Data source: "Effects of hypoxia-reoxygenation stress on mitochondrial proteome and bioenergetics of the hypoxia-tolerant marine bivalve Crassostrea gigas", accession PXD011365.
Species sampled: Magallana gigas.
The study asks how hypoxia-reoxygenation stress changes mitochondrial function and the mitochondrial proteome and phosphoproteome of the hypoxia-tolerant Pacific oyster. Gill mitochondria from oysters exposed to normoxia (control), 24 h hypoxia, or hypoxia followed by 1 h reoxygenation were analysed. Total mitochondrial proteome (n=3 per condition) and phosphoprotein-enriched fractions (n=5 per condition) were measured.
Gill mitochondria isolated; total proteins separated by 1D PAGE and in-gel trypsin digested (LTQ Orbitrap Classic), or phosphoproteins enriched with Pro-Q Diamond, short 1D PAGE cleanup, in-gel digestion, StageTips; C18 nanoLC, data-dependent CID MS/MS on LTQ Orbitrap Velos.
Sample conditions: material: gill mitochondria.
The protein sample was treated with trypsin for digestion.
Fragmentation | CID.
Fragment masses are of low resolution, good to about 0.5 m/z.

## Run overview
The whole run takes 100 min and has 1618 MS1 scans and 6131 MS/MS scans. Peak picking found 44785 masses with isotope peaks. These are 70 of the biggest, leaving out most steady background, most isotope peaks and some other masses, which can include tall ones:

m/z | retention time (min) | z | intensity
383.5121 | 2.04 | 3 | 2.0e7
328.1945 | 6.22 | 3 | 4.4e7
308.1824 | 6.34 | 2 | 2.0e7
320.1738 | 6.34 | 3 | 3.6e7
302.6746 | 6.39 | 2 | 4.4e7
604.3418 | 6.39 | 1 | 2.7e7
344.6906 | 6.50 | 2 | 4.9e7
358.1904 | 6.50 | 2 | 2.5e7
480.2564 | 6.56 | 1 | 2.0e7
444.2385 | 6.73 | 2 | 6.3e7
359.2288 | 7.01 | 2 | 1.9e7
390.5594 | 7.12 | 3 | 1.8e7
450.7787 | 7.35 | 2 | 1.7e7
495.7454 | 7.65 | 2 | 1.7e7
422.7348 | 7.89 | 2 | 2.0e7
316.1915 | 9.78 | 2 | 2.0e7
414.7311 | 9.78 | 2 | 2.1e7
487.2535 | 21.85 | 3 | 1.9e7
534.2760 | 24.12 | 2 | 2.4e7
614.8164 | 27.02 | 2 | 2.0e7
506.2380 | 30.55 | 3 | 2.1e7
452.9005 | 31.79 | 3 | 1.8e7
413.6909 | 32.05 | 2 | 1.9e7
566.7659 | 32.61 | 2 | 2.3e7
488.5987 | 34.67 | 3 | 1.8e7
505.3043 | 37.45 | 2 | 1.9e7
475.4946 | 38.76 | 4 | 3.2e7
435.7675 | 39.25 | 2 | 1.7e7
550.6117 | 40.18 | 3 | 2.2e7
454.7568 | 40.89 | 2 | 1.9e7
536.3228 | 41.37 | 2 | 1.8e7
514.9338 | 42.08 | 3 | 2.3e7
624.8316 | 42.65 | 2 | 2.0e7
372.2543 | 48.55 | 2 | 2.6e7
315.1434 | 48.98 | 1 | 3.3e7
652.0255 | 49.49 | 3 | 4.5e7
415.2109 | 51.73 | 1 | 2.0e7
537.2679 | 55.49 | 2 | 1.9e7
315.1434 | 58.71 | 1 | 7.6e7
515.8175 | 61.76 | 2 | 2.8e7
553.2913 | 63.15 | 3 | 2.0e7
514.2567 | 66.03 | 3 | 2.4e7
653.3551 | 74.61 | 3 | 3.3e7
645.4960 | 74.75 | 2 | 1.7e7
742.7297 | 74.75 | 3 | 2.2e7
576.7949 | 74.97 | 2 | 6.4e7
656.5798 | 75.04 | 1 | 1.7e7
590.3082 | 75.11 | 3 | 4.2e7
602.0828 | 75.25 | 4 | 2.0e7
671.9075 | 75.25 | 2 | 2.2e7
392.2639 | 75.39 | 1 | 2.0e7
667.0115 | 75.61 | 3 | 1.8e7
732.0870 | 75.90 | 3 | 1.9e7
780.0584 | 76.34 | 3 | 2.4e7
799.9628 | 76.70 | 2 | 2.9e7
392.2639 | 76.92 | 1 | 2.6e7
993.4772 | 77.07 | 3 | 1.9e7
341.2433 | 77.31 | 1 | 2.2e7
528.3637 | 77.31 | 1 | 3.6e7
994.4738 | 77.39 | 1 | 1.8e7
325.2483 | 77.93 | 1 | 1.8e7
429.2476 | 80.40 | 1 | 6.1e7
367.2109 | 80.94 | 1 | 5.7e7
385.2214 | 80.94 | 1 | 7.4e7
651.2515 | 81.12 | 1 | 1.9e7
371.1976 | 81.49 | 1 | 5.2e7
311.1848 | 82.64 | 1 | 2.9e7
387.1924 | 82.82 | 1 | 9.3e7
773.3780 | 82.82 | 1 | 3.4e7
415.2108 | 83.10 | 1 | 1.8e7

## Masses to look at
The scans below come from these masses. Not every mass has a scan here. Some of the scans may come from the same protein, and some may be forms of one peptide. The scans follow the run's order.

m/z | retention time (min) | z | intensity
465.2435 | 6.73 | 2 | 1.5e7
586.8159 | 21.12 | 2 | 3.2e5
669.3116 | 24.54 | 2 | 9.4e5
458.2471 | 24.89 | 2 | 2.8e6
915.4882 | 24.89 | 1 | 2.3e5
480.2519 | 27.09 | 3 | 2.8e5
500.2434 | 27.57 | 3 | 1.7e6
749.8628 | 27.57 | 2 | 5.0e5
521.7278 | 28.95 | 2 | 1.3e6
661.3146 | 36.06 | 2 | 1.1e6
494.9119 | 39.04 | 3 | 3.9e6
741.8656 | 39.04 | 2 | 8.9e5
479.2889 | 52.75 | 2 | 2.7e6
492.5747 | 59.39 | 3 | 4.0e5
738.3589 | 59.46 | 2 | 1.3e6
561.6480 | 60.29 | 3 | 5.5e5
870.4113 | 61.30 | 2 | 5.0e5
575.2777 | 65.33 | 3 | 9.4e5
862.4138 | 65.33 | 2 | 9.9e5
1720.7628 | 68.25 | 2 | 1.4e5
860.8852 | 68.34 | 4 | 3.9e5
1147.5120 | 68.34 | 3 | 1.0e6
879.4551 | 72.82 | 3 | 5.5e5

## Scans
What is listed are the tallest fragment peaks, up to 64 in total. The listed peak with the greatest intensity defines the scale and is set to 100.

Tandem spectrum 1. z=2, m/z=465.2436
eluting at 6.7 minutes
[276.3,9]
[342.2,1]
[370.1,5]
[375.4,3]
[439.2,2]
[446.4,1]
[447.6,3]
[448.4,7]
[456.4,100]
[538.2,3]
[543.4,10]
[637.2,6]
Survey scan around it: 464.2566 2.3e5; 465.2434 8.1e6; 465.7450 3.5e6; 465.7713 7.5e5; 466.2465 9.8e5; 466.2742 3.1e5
Potential peptides: {"QGSNPAVTR": 0.99}
Protein: Uncharacterized protein (A0A8W8N5J1, Magallana gigas)
Annotation: 456.4 -> p-H2O++; 543.4 -> y5+; 276.3 -> y2+; 637.2 -> b7-NH3+; 370.1 -> b4-NH3+; 538.2 -> b6-NH3+; 375.4 -> y3+

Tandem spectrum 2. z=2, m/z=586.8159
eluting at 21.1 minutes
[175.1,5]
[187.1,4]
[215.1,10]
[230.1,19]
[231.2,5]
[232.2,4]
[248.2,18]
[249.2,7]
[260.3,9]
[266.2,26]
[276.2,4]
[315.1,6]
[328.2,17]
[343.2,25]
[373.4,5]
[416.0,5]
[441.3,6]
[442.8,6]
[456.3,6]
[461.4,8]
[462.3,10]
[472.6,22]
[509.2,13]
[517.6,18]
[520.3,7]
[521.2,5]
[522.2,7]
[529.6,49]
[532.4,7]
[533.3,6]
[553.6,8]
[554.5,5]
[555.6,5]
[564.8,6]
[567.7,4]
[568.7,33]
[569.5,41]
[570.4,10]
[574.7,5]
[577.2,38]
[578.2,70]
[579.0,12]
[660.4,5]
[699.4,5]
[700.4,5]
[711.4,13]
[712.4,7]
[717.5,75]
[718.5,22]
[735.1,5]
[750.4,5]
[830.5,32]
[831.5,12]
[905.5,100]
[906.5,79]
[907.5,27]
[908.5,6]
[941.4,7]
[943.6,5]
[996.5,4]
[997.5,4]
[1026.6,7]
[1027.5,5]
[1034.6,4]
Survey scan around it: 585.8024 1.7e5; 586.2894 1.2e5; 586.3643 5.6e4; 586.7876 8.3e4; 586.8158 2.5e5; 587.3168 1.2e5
Potential peptides: {"DNLIGQAGKEK": 0.99}
Protein: Uncharacterized protein (A0A8W8N5J1, Magallana gigas)
Annotation: 717.5 -> y7+; 578.2 -> p-H2O++; 529.6 -> y10++; 830.5 -> y8+; 343.2 -> b3+; 472.6 -> y9++; 718.5 -> y7+ iso1; 230.1 -> b2+; 831.5 -> y8+ iso1; 461.4 -> y4+; 1026.6 -> b10+; 532.4 -> y5+; 315.1 -> a3+; 456.3 -> b4+; 660.4 -> y6+; 700.4 -> y7-NH3+; 416.0 -> y8++; 699.4 -> y7-H2O+; 1027.5 -> b10+ iso1; 943.6 -> y9+; 276.2 -> y2+

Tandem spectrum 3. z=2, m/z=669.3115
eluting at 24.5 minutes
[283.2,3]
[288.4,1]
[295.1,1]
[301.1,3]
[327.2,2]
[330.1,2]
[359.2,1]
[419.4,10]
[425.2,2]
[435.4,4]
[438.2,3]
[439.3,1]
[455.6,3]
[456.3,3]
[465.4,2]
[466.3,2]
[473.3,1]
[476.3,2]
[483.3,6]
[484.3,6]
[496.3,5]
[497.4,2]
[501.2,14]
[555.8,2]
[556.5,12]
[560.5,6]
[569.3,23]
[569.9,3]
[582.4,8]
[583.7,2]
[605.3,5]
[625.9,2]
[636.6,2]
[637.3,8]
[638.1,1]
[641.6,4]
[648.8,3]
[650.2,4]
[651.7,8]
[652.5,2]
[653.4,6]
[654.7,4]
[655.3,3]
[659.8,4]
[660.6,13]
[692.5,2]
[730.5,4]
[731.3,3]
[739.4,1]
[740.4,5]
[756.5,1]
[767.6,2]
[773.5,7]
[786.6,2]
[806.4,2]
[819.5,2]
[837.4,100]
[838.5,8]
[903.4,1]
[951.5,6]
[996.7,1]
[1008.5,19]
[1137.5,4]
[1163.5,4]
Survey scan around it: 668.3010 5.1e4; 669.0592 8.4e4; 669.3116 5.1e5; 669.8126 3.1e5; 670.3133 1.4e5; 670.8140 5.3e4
Potential peptides: {"SIEGNPSAM[Oxidation]M[Oxidation]IR": 0.99}
Protein: Uncharacterized protein (A0A8W8N5J1, Magallana gigas)
Annotation: 837.4 -> y7+; 569.3 -> y10++; 1008.5 -> y9+; 501.2 -> b5+; 660.6 -> p-H2O++; 419.4 -> y7++; 838.5 -> y7+ iso1; 582.4 -> y4+; 484.3 -> b5-NH3+; 483.3 -> b5-H2O+; 653.4 -> y5+; 951.5 -> y8+; 740.4 -> y6+; 1163.5 -> b11+; 1137.5 -> y10+; 435.4 -> y3+; 476.3 -> y8++; 819.5 -> y7-H2O+

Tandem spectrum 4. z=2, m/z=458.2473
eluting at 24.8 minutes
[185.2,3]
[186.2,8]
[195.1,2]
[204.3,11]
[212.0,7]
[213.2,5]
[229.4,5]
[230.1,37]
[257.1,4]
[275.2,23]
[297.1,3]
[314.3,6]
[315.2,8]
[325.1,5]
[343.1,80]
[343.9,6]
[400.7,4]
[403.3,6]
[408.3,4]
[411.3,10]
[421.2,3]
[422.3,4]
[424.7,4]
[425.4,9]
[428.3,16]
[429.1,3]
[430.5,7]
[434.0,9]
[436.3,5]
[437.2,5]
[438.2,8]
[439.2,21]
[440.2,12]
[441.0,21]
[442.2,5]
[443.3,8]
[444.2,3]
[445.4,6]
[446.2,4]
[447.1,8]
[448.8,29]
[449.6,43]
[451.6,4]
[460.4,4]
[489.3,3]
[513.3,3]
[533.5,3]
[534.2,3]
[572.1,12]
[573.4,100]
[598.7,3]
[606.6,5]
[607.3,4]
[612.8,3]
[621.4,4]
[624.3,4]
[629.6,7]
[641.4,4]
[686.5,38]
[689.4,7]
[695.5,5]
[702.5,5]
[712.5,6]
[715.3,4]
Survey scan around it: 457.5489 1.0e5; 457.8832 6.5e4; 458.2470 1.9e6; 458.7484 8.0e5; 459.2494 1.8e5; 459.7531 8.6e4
Compared with scan 2, this peptide measures about 257.14 Da lighter. Shared peaks include that scan's b2+ and b3+. Shifted by that mass: scan 2's y4+ to 204.3 (y2+ here), y5+ to 275.2 (y3+ here), y6+ to 403.3 (y4+ here), y7+ to 460.4 (y5+ here), y8+ to 573.4 (y6+ here).
Potential peptides: {"DNLIGQAGK": 0.99}
Protein: Uncharacterized protein (A0A8W8N5J1, Magallana gigas)
Annotation: 573.4 -> y6+; 343.1 -> b3+; 449.6 -> p-H2O++; 686.5 -> y7+; 230.1 -> b2+; 275.2 -> y3+; 439.2 -> b4-NH3+; 428.3 -> a4+; 204.3 -> y2+; 443.3 -> y5-NH3+; 315.2 -> a3+; 186.2 -> y2-H2O+; 212.0 -> b2-H2O+; 712.5 -> b7+; 403.3 -> y4+; 325.1 -> b3-H2O+; 460.4 -> y5+; 641.4 -> b6+; 624.3 -> b6-NH3+; 444.2 -> y5-NH3+ iso1; 513.3 -> b5+

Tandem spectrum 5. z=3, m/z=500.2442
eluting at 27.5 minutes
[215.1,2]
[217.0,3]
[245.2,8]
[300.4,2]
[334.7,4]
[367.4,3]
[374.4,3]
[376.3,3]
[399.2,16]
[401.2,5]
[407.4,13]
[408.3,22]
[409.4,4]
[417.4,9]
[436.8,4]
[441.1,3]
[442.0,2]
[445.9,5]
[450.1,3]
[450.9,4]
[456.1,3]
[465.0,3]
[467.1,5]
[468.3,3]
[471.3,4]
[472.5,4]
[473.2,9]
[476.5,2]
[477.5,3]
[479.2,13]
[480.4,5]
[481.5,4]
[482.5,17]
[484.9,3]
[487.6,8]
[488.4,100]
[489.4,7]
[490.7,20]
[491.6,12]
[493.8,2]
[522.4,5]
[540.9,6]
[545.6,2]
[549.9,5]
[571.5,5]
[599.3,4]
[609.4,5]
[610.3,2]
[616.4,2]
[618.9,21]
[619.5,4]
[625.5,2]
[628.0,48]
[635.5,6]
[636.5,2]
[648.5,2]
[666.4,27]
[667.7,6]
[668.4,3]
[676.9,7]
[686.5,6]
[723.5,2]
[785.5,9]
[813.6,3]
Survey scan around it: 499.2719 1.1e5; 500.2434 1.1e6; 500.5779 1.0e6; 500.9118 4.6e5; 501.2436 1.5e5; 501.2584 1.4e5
Potential peptides: {"DERPTSM[Oxidation]GSLYVK": 0.99}
Protein: Uncharacterized protein (A0A8W8N5J1, Magallana gigas)
Annotation: 628.0 -> y11++; 666.4 -> y6+; 408.3 -> b7-H2O++; 407.4 -> y7++; 417.4 -> b7++; 245.2 -> b2+; 686.5 -> b6+; 609.4 -> y5+; 401.2 -> b3+; 522.4 -> y4+; 599.3 -> b5+; 610.3 -> y5+ iso1

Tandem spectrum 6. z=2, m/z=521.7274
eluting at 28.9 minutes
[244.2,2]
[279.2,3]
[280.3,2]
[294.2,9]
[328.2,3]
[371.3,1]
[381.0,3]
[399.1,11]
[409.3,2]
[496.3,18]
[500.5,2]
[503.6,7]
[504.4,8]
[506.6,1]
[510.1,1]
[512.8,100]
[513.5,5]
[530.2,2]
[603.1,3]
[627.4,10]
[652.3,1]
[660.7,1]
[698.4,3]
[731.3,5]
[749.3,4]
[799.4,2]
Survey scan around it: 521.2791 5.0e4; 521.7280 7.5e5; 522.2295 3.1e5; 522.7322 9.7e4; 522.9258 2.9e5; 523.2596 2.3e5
Potential peptides: {"QDTAMSDFK": 0.99}
Protein: Uncharacterized protein (A0A8W8N5J1, Magallana gigas)
Annotation: 512.8 -> p-H2O++; 496.3 -> y4+; 399.1 -> b4-NH3+; 627.4 -> y5+; 294.2 -> y2+; 731.3 -> b7-H2O+; 749.3 -> b7+; 698.4 -> y6+; 328.2 -> b3-NH3+; 799.4 -> y7+; 409.3 -> y3+; 244.2 -> b2+

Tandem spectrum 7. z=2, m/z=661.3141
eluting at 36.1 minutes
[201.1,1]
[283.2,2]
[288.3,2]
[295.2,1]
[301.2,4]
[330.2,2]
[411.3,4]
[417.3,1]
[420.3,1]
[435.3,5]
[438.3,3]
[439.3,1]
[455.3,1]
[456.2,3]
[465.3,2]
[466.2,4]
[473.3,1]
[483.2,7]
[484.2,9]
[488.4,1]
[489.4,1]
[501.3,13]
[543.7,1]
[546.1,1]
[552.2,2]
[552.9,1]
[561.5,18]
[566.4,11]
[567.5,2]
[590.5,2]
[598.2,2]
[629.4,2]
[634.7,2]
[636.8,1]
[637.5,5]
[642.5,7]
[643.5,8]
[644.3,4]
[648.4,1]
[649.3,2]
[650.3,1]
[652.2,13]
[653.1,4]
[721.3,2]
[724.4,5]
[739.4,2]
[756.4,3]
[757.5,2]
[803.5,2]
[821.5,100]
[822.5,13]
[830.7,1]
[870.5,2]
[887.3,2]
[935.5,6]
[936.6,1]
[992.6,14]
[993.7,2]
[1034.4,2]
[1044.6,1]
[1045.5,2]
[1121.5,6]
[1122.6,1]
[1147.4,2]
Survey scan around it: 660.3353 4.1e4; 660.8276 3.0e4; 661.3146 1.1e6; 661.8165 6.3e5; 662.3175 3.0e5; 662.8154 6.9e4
Against scan 3, the neutral mass is about 15.99 Da lighter. The peaks in common include that scan's b5+ and y3+. Shifted by that mass, divided by the ion's charge: that scan's y4+ to 566.4, y5+ to 637.5, y6+ to 724.4, y7+ to 821.5, y7++ to 411.3.
Potential peptides: {"SIEGNPSAMM[Oxidation]IR": 0.98}
Protein: Uncharacterized protein (A0A8W8N5J1, Magallana gigas)
Annotation: 821.5 -> y7+; 561.5 -> y10++; 992.6 -> y9+; 652.2 -> p-H2O++; 822.5 -> y7+ iso1; 501.3 -> b5+; 566.4 -> y4+; 484.2 -> b5-NH3+; 483.2 -> b5-H2O+; 1121.5 -> y10+; 935.5 -> y8+; 435.3 -> y3+; 637.5 -> y5+; 724.4 -> y6+; 411.3 -> y7++; 756.4 -> b8+; 288.3 -> y2+; 887.3 -> b9+; 993.7 -> y9+ iso1; 567.5 -> y4+ iso1; 936.6 -> y8+ iso1; 1122.6 -> y10+ iso1

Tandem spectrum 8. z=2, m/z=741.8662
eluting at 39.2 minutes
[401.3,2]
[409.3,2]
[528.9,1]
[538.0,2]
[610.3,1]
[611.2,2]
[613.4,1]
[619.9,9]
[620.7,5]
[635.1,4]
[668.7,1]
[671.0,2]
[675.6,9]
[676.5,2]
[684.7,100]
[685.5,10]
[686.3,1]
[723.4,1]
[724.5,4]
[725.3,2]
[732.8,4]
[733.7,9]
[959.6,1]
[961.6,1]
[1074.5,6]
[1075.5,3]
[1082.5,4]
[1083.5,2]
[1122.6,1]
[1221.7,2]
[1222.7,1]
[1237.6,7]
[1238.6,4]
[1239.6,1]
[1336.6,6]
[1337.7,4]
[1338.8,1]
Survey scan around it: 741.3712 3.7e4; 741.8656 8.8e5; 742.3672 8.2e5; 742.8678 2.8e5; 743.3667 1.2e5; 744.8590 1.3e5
Potential peptides: {"DERPTSMGSLYVK": 0.99}
Protein: Uncharacterized protein (A0A8W8N5J1, Magallana gigas)
Annotation: 684.7 -> y12++; 619.9 -> y11++; 675.6 -> y12-H2O++; 733.7 -> p-NH3++; 1237.6 -> b11+; 1336.6 -> b12+; 1074.5 -> b10+; 732.8 -> p-H2O++; 1082.5 -> y10+; 1337.7 -> b12+ iso1; 1075.5 -> b10+ iso1; 1083.5 -> y10+ iso1

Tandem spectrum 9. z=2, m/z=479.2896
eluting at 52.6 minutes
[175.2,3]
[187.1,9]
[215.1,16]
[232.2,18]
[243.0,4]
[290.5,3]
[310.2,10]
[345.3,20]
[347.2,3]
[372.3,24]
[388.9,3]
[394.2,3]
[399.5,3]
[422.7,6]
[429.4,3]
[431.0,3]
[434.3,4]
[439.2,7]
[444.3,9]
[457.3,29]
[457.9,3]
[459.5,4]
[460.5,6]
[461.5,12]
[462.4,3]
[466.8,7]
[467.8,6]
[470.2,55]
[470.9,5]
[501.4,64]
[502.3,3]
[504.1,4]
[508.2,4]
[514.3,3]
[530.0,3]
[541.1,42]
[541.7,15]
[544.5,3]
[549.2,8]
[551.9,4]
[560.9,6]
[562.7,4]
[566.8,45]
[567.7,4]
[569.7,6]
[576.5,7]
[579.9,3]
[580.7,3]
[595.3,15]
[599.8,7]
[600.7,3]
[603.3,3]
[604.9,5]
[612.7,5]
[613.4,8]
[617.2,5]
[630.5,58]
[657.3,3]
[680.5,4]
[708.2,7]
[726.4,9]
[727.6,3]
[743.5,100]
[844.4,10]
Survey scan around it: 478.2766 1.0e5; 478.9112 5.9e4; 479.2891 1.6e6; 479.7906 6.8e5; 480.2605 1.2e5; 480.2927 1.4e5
Potential peptides: {"LTIEGVIGR": 0.99}
Protein: Uncharacterized protein (A0A8W8N5J1, Magallana gigas)
Annotation: 743.5 -> y7+; 501.4 -> y5+; 630.5 -> y6+; 470.2 -> p-H2O++; 457.3 -> b4+; 372.3 -> y7++; 345.3 -> y3+; 232.2 -> y2+; 215.1 -> b2+; 595.3 -> b6-H2O+; 310.2 -> b3-H2O+; 844.4 -> y8+; 726.4 -> b7+; 187.1 -> a2+; 444.3 -> y4+; 439.2 -> b4-H2O+; 514.3 -> b5+; 175.2 -> y1+; 502.3 -> y5+ iso1

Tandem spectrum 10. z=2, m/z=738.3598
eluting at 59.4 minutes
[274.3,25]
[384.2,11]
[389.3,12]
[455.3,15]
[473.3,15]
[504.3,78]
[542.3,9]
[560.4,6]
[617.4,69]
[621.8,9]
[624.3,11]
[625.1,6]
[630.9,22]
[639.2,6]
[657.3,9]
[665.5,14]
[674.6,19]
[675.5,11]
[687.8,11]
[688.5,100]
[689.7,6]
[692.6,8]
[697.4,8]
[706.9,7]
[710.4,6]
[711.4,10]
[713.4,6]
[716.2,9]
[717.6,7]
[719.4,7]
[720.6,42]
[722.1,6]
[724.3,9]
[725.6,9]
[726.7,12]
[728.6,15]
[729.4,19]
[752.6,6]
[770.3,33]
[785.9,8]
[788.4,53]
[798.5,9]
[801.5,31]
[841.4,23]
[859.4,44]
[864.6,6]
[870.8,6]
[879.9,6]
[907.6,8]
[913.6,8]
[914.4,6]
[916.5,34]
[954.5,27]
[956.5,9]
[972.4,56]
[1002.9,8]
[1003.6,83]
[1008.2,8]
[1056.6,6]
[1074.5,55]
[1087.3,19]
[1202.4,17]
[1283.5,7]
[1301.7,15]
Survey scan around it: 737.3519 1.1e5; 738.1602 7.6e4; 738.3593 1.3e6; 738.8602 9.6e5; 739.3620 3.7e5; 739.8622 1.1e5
Potential peptides: {"GASWASDIAIDDVR": 0.99}
Protein: Uncharacterized protein (A0A8W8N5J1, Magallana gigas)
Annotation: 688.5 -> y6+; 1003.6 -> y9+; 504.3 -> y4+; 617.4 -> y5+; 972.4 -> b10+; 1074.5 -> y10+; 788.4 -> b8+; 859.4 -> b9+; 916.5 -> y8+; 770.3 -> b8-H2O+; 801.5 -> y7+; 954.5 -> b10-H2O+; 274.3 -> y2+; 841.4 -> b9-H2O+; 630.9 -> y11++; 674.6 -> y12++; 1087.3 -> b11+; 729.4 -> p-H2O++; 1202.4 -> b12+; 473.3 -> b5+; 1301.7 -> b13+; 455.3 -> b5-H2O+; 665.5 -> y12-H2O++; 389.3 -> y3+; 384.2 -> b4-H2O+; 542.3 -> b6-H2O+; 657.3 -> b7-H2O+; 1283.5 -> b13-H2O+; 560.4 -> b6+; 1056.6 -> y10-H2O+

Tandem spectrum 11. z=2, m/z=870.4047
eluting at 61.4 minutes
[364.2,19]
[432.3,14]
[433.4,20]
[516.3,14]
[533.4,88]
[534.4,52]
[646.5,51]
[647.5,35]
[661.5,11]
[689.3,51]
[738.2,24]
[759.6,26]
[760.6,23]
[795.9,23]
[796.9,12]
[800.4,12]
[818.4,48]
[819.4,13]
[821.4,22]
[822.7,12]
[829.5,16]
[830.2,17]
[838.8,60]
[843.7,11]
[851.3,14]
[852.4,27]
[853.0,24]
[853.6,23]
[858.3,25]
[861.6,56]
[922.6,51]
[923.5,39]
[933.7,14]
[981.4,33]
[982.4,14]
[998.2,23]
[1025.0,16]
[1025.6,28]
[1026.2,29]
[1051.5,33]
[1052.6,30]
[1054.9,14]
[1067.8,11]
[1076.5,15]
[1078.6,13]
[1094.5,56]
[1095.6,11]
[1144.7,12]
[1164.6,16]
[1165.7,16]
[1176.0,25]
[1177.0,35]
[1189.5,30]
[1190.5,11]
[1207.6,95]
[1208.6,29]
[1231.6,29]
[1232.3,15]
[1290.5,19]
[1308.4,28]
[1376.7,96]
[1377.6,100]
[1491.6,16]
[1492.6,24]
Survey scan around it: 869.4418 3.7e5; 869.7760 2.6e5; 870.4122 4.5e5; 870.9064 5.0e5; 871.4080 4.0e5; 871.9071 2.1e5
Potential peptides: {"M[Oxidation]TDPDLEYLITNGNK": 0.90}
Protein: Uncharacterized protein (A0A8W8N5J1, Magallana gigas)
Annotation: 1377.6 -> y12+ iso1; 1376.7 -> y12+; 1207.6 -> b10+; 533.4 -> y5+; 861.6 -> p-H2O++; 1094.5 -> b9+; 646.5 -> y6+; 689.3 -> b6+; 922.6 -> y8+; 818.4 -> b7+; 981.4 -> b8+; 1051.5 -> y9+; 1189.5 -> b10-H2O+; 1208.6 -> b10+ iso1; 1308.4 -> b11+; 759.6 -> y7+; 364.2 -> b3+; 1290.5 -> b11-H2O+; 1491.6 -> y13+; 1164.6 -> y10+; 1076.5 -> b9-H2O+; 432.3 -> y4+; 516.3 -> y5-NH3+; 982.4 -> b8+ iso1; 819.4 -> b7+ iso1; 800.4 -> b7-H2O+; 1190.5 -> b10-H2O+ iso1; 1095.6 -> b9+ iso1

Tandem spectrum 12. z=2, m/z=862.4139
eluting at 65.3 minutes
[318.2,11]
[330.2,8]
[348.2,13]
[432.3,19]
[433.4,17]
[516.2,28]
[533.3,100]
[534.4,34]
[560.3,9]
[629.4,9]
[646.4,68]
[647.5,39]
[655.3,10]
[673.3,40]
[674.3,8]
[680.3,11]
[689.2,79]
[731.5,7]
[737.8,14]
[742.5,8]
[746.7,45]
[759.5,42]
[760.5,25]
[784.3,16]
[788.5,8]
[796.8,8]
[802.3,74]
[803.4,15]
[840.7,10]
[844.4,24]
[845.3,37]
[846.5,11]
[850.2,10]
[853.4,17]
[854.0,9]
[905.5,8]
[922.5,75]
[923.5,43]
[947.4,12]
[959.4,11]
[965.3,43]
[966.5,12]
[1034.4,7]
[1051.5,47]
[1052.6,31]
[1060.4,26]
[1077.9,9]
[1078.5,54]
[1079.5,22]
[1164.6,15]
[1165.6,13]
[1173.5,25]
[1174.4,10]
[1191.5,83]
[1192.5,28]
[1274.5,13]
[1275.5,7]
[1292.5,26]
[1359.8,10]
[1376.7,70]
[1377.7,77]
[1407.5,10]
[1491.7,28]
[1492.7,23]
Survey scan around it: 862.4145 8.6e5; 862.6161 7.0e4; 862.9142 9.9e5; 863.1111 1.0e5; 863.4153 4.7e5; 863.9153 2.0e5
Relative to scan 11, the neutral mass is about 15.98 Da lighter. Shared peaks include scan 11's y5+, y6+, y7+, y8+, y9+, y10+, y12+ and y13+. Shifted by that mass: that scan's b3+ to 348.2, b6+ to 673.3, b7+ to 802.3, b8+ to 965.3, b9+ to 1078.5.
Potential peptides: {"MTDPDLEYLITNGNK": 0.99}
Protein: Uncharacterized protein (A0A8W8N5J1, Magallana gigas)
Annotation: 533.3 -> y5+; 1191.5 -> b10+; 689.2 -> y12++; 922.5 -> y8+; 802.3 -> b7+; 1376.7 -> y12+; 646.4 -> y6+; 1078.5 -> b9+; 1051.5 -> y9+; 746.7 -> y13++; 965.3 -> b8+; 923.5 -> y8+ iso1; 759.5 -> y7+; 673.3 -> b6+; 534.4 -> y5+ iso1; 1052.6 -> y9+ iso1; 516.2 -> y5-NH3+; 1491.7 -> y13+; 1192.5 -> b10+ iso1; 1292.5 -> b11+; 1060.4 -> b9-H2O+; 1173.5 -> b10-H2O+; 760.5 -> y7+ iso1; 1492.7 -> y13+ iso1; 1079.5 -> b9+ iso1; 432.3 -> y4+; 853.4 -> p-H2O++; 784.3 -> b7-H2O+; 803.4 -> b7+ iso1; 1164.6 -> y10+; 1165.6 -> y10+ iso1; 1274.5 -> b11-H2O+; 348.2 -> b3+; 947.4 -> b8-H2O+; 966.5 -> b8+ iso1; 318.2 -> y3+; 1174.4 -> b10-H2O+ iso1; 655.3 -> b6-H2O+; 560.3 -> b5+; 629.4 -> y6-NH3+; 796.8 -> y14++; 330.2 -> b3-H2O+; 742.5 -> y7-NH3+; 674.3 -> b6+ iso1; 905.5 -> y8-NH3+; 1275.5 -> b11-H2O+ iso1; 1034.4 -> y9-NH3+

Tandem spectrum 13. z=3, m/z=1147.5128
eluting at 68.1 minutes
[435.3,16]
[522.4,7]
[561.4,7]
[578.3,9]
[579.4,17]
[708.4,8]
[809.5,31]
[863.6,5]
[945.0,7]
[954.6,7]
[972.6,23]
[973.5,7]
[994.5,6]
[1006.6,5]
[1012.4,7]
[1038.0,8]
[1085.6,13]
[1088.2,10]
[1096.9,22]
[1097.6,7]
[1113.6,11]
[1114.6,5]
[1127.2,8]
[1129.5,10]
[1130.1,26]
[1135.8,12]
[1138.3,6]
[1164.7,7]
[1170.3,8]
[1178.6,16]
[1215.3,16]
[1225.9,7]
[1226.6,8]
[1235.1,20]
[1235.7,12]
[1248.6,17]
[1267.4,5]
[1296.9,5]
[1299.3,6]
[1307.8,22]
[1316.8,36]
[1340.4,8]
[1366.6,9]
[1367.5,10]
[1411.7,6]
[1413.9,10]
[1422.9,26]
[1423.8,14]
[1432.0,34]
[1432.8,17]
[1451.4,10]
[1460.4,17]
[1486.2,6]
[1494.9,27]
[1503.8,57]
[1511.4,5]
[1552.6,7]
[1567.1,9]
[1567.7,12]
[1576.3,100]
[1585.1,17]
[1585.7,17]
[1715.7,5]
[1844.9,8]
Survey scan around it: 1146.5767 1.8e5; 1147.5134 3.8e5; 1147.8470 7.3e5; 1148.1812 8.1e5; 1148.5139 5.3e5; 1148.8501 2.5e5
Potential peptides: {"QQYGTPSSYTGPVDAYEGQYYLYTEGSYPR": 0.99}
Protein: a variant or close relative of Uncharacterized protein (A0A8W8N5J1, Magallana gigas)
Annotation: 1576.3 -> b28-H2O++; 1503.8 -> b27++; 1316.8 -> b23++; 1432.0 -> b25++; 809.5 -> y7+; 1494.9 -> b27-H2O++; 1422.9 -> b25-H2O++; 972.6 -> y8+; 1307.8 -> b23-H2O++; 1096.9 -> b20++; 1235.1 -> b22++; 1585.7 -> b28++; 1460.4 -> b26++; 579.4 -> y5+; 1248.6 -> y10+; 1178.6 -> b21++; 1215.3 -> y21++; 435.3 -> y3+; 1085.6 -> y9+; 1113.6 -> b10+; 1367.5 -> b24++; 1451.4 -> b26-H2O++; 578.3 -> b5+; 1366.6 -> b13+; 1340.4 -> y23++; 1038.0 -> y17++; 708.4 -> y6+; 1844.9 -> b17+; 1127.2 -> y19-H2O++; 973.5 -> y8+ iso1; 1012.4 -> b9+; 954.6 -> y8-H2O+; 945.0 -> y15++; 522.4 -> y4+; 1164.7 -> y20++; 1411.7 -> y11+; 994.5 -> b9-H2O+; 1296.9 -> y22++; 1006.6 -> b19-H2O++; 1511.4 -> y27++; 863.6 -> y14++; 1114.6 -> b10+ iso1

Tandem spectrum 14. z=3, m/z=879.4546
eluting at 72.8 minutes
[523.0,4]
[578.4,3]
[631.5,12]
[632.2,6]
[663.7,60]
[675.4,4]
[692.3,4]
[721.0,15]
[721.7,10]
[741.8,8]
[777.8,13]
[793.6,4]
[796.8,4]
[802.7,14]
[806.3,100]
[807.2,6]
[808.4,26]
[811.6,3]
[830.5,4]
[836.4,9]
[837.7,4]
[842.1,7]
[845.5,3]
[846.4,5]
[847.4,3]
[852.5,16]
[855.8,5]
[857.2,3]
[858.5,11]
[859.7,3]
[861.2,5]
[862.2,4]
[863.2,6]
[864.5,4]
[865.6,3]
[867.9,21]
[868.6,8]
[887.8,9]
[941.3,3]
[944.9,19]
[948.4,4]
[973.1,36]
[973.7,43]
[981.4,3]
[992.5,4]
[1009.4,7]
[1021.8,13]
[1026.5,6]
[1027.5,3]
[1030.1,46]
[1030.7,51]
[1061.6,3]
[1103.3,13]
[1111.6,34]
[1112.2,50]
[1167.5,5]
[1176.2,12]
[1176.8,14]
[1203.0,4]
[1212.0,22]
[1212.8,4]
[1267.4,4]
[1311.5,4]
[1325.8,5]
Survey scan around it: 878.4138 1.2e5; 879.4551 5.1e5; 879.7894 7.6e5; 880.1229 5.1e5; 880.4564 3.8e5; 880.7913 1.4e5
Potential peptides: {"ITAEYNGNYGLDPALVLRPLM[Oxidation]SGR": 0.99}
Protein: Uncharacterized protein (A0A8W8N5J1, Magallana gigas)
Annotation: 806.3 -> y15++; 663.7 -> y12++; 1030.1 -> y19++; 973.1 -> y18++; 1111.6 -> y20++; 808.4 -> y22+++; 1212.0 -> y22++; 944.9 -> y17++; 721.0 -> y13++; 777.8 -> y14++; 1176.2 -> y21++; 887.8 -> y16++; 1009.4 -> b9-NH3+; 1026.5 -> b9+; 1325.8 -> y12+; 692.3 -> b6+; 675.4 -> b6-NH3+; 1311.5 -> b12+; 578.4 -> b5+

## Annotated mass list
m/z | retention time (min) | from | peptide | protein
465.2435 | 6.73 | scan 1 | QGSNPAVTR | Uncharacterized protein (A0A8W8N5J1)
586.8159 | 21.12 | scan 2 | DNLIGQAGKEK | Uncharacterized protein (A0A8W8N5J1)
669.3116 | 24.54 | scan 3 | SIEGNPSAM[Oxidation]M[Oxidation]IR | Uncharacterized protein (A0A8W8N5J1)
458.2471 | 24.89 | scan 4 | DNLIGQAGK | Uncharacterized protein (A0A8W8N5J1)
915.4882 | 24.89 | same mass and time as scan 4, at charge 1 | DNLIGQAGK | Uncharacterized protein (A0A8W8N5J1)
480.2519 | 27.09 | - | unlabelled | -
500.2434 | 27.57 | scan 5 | DERPTSM[Oxidation]GSLYVK | Uncharacterized protein (A0A8W8N5J1)
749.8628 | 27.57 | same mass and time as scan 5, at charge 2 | DERPTSM[Oxidation]GSLYVK | Uncharacterized protein (A0A8W8N5J1)
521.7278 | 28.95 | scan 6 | QDTAMSDFK | Uncharacterized protein (A0A8W8N5J1)
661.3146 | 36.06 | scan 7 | SIEGNPSAMM[Oxidation]IR | Uncharacterized protein (A0A8W8N5J1)
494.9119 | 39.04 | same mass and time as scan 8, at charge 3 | DERPTSMGSLYVK | Uncharacterized protein (A0A8W8N5J1)
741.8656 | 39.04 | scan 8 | DERPTSMGSLYVK | Uncharacterized protein (A0A8W8N5J1)
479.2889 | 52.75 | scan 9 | LTIEGVIGR | Uncharacterized protein (A0A8W8N5J1)
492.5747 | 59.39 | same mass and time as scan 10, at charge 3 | GASWASDIAIDDVR | Uncharacterized protein (A0A8W8N5J1)
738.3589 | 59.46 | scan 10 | GASWASDIAIDDVR | Uncharacterized protein (A0A8W8N5J1)
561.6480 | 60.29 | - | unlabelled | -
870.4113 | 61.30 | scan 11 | M[Oxidation]TDPDLEYLITNGNK | Uncharacterized protein (A0A8W8N5J1)
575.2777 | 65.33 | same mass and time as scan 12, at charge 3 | MTDPDLEYLITNGNK | Uncharacterized protein (A0A8W8N5J1)
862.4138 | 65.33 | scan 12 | MTDPDLEYLITNGNK | Uncharacterized protein (A0A8W8N5J1)
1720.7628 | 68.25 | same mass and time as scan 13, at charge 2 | QQYGTPSSYTGPVDAYEGQYYLYTEGSYPR | a variant or close relative of Uncharacterized protein (A0A8W8N5J1)
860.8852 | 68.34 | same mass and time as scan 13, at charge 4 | QQYGTPSSYTGPVDAYEGQYYLYTEGSYPR | a variant or close relative of Uncharacterized protein (A0A8W8N5J1)
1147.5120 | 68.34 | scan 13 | QQYGTPSSYTGPVDAYEGQYYLYTEGSYPR | a variant or close relative of Uncharacterized protein (A0A8W8N5J1)
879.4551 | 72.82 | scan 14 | ITAEYNGNYGLDPALVLRPLM[Oxidation]SGR | Uncharacterized protein (A0A8W8N5J1)

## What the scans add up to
- Scans 1, 2, 3, 4, 5, 6, 7, 8, 9, 10, 11, 12, 13 and 14: 11 peptides of Uncharacterized protein (A0A8W8N5J1, Magallana gigas) or of its close relatives.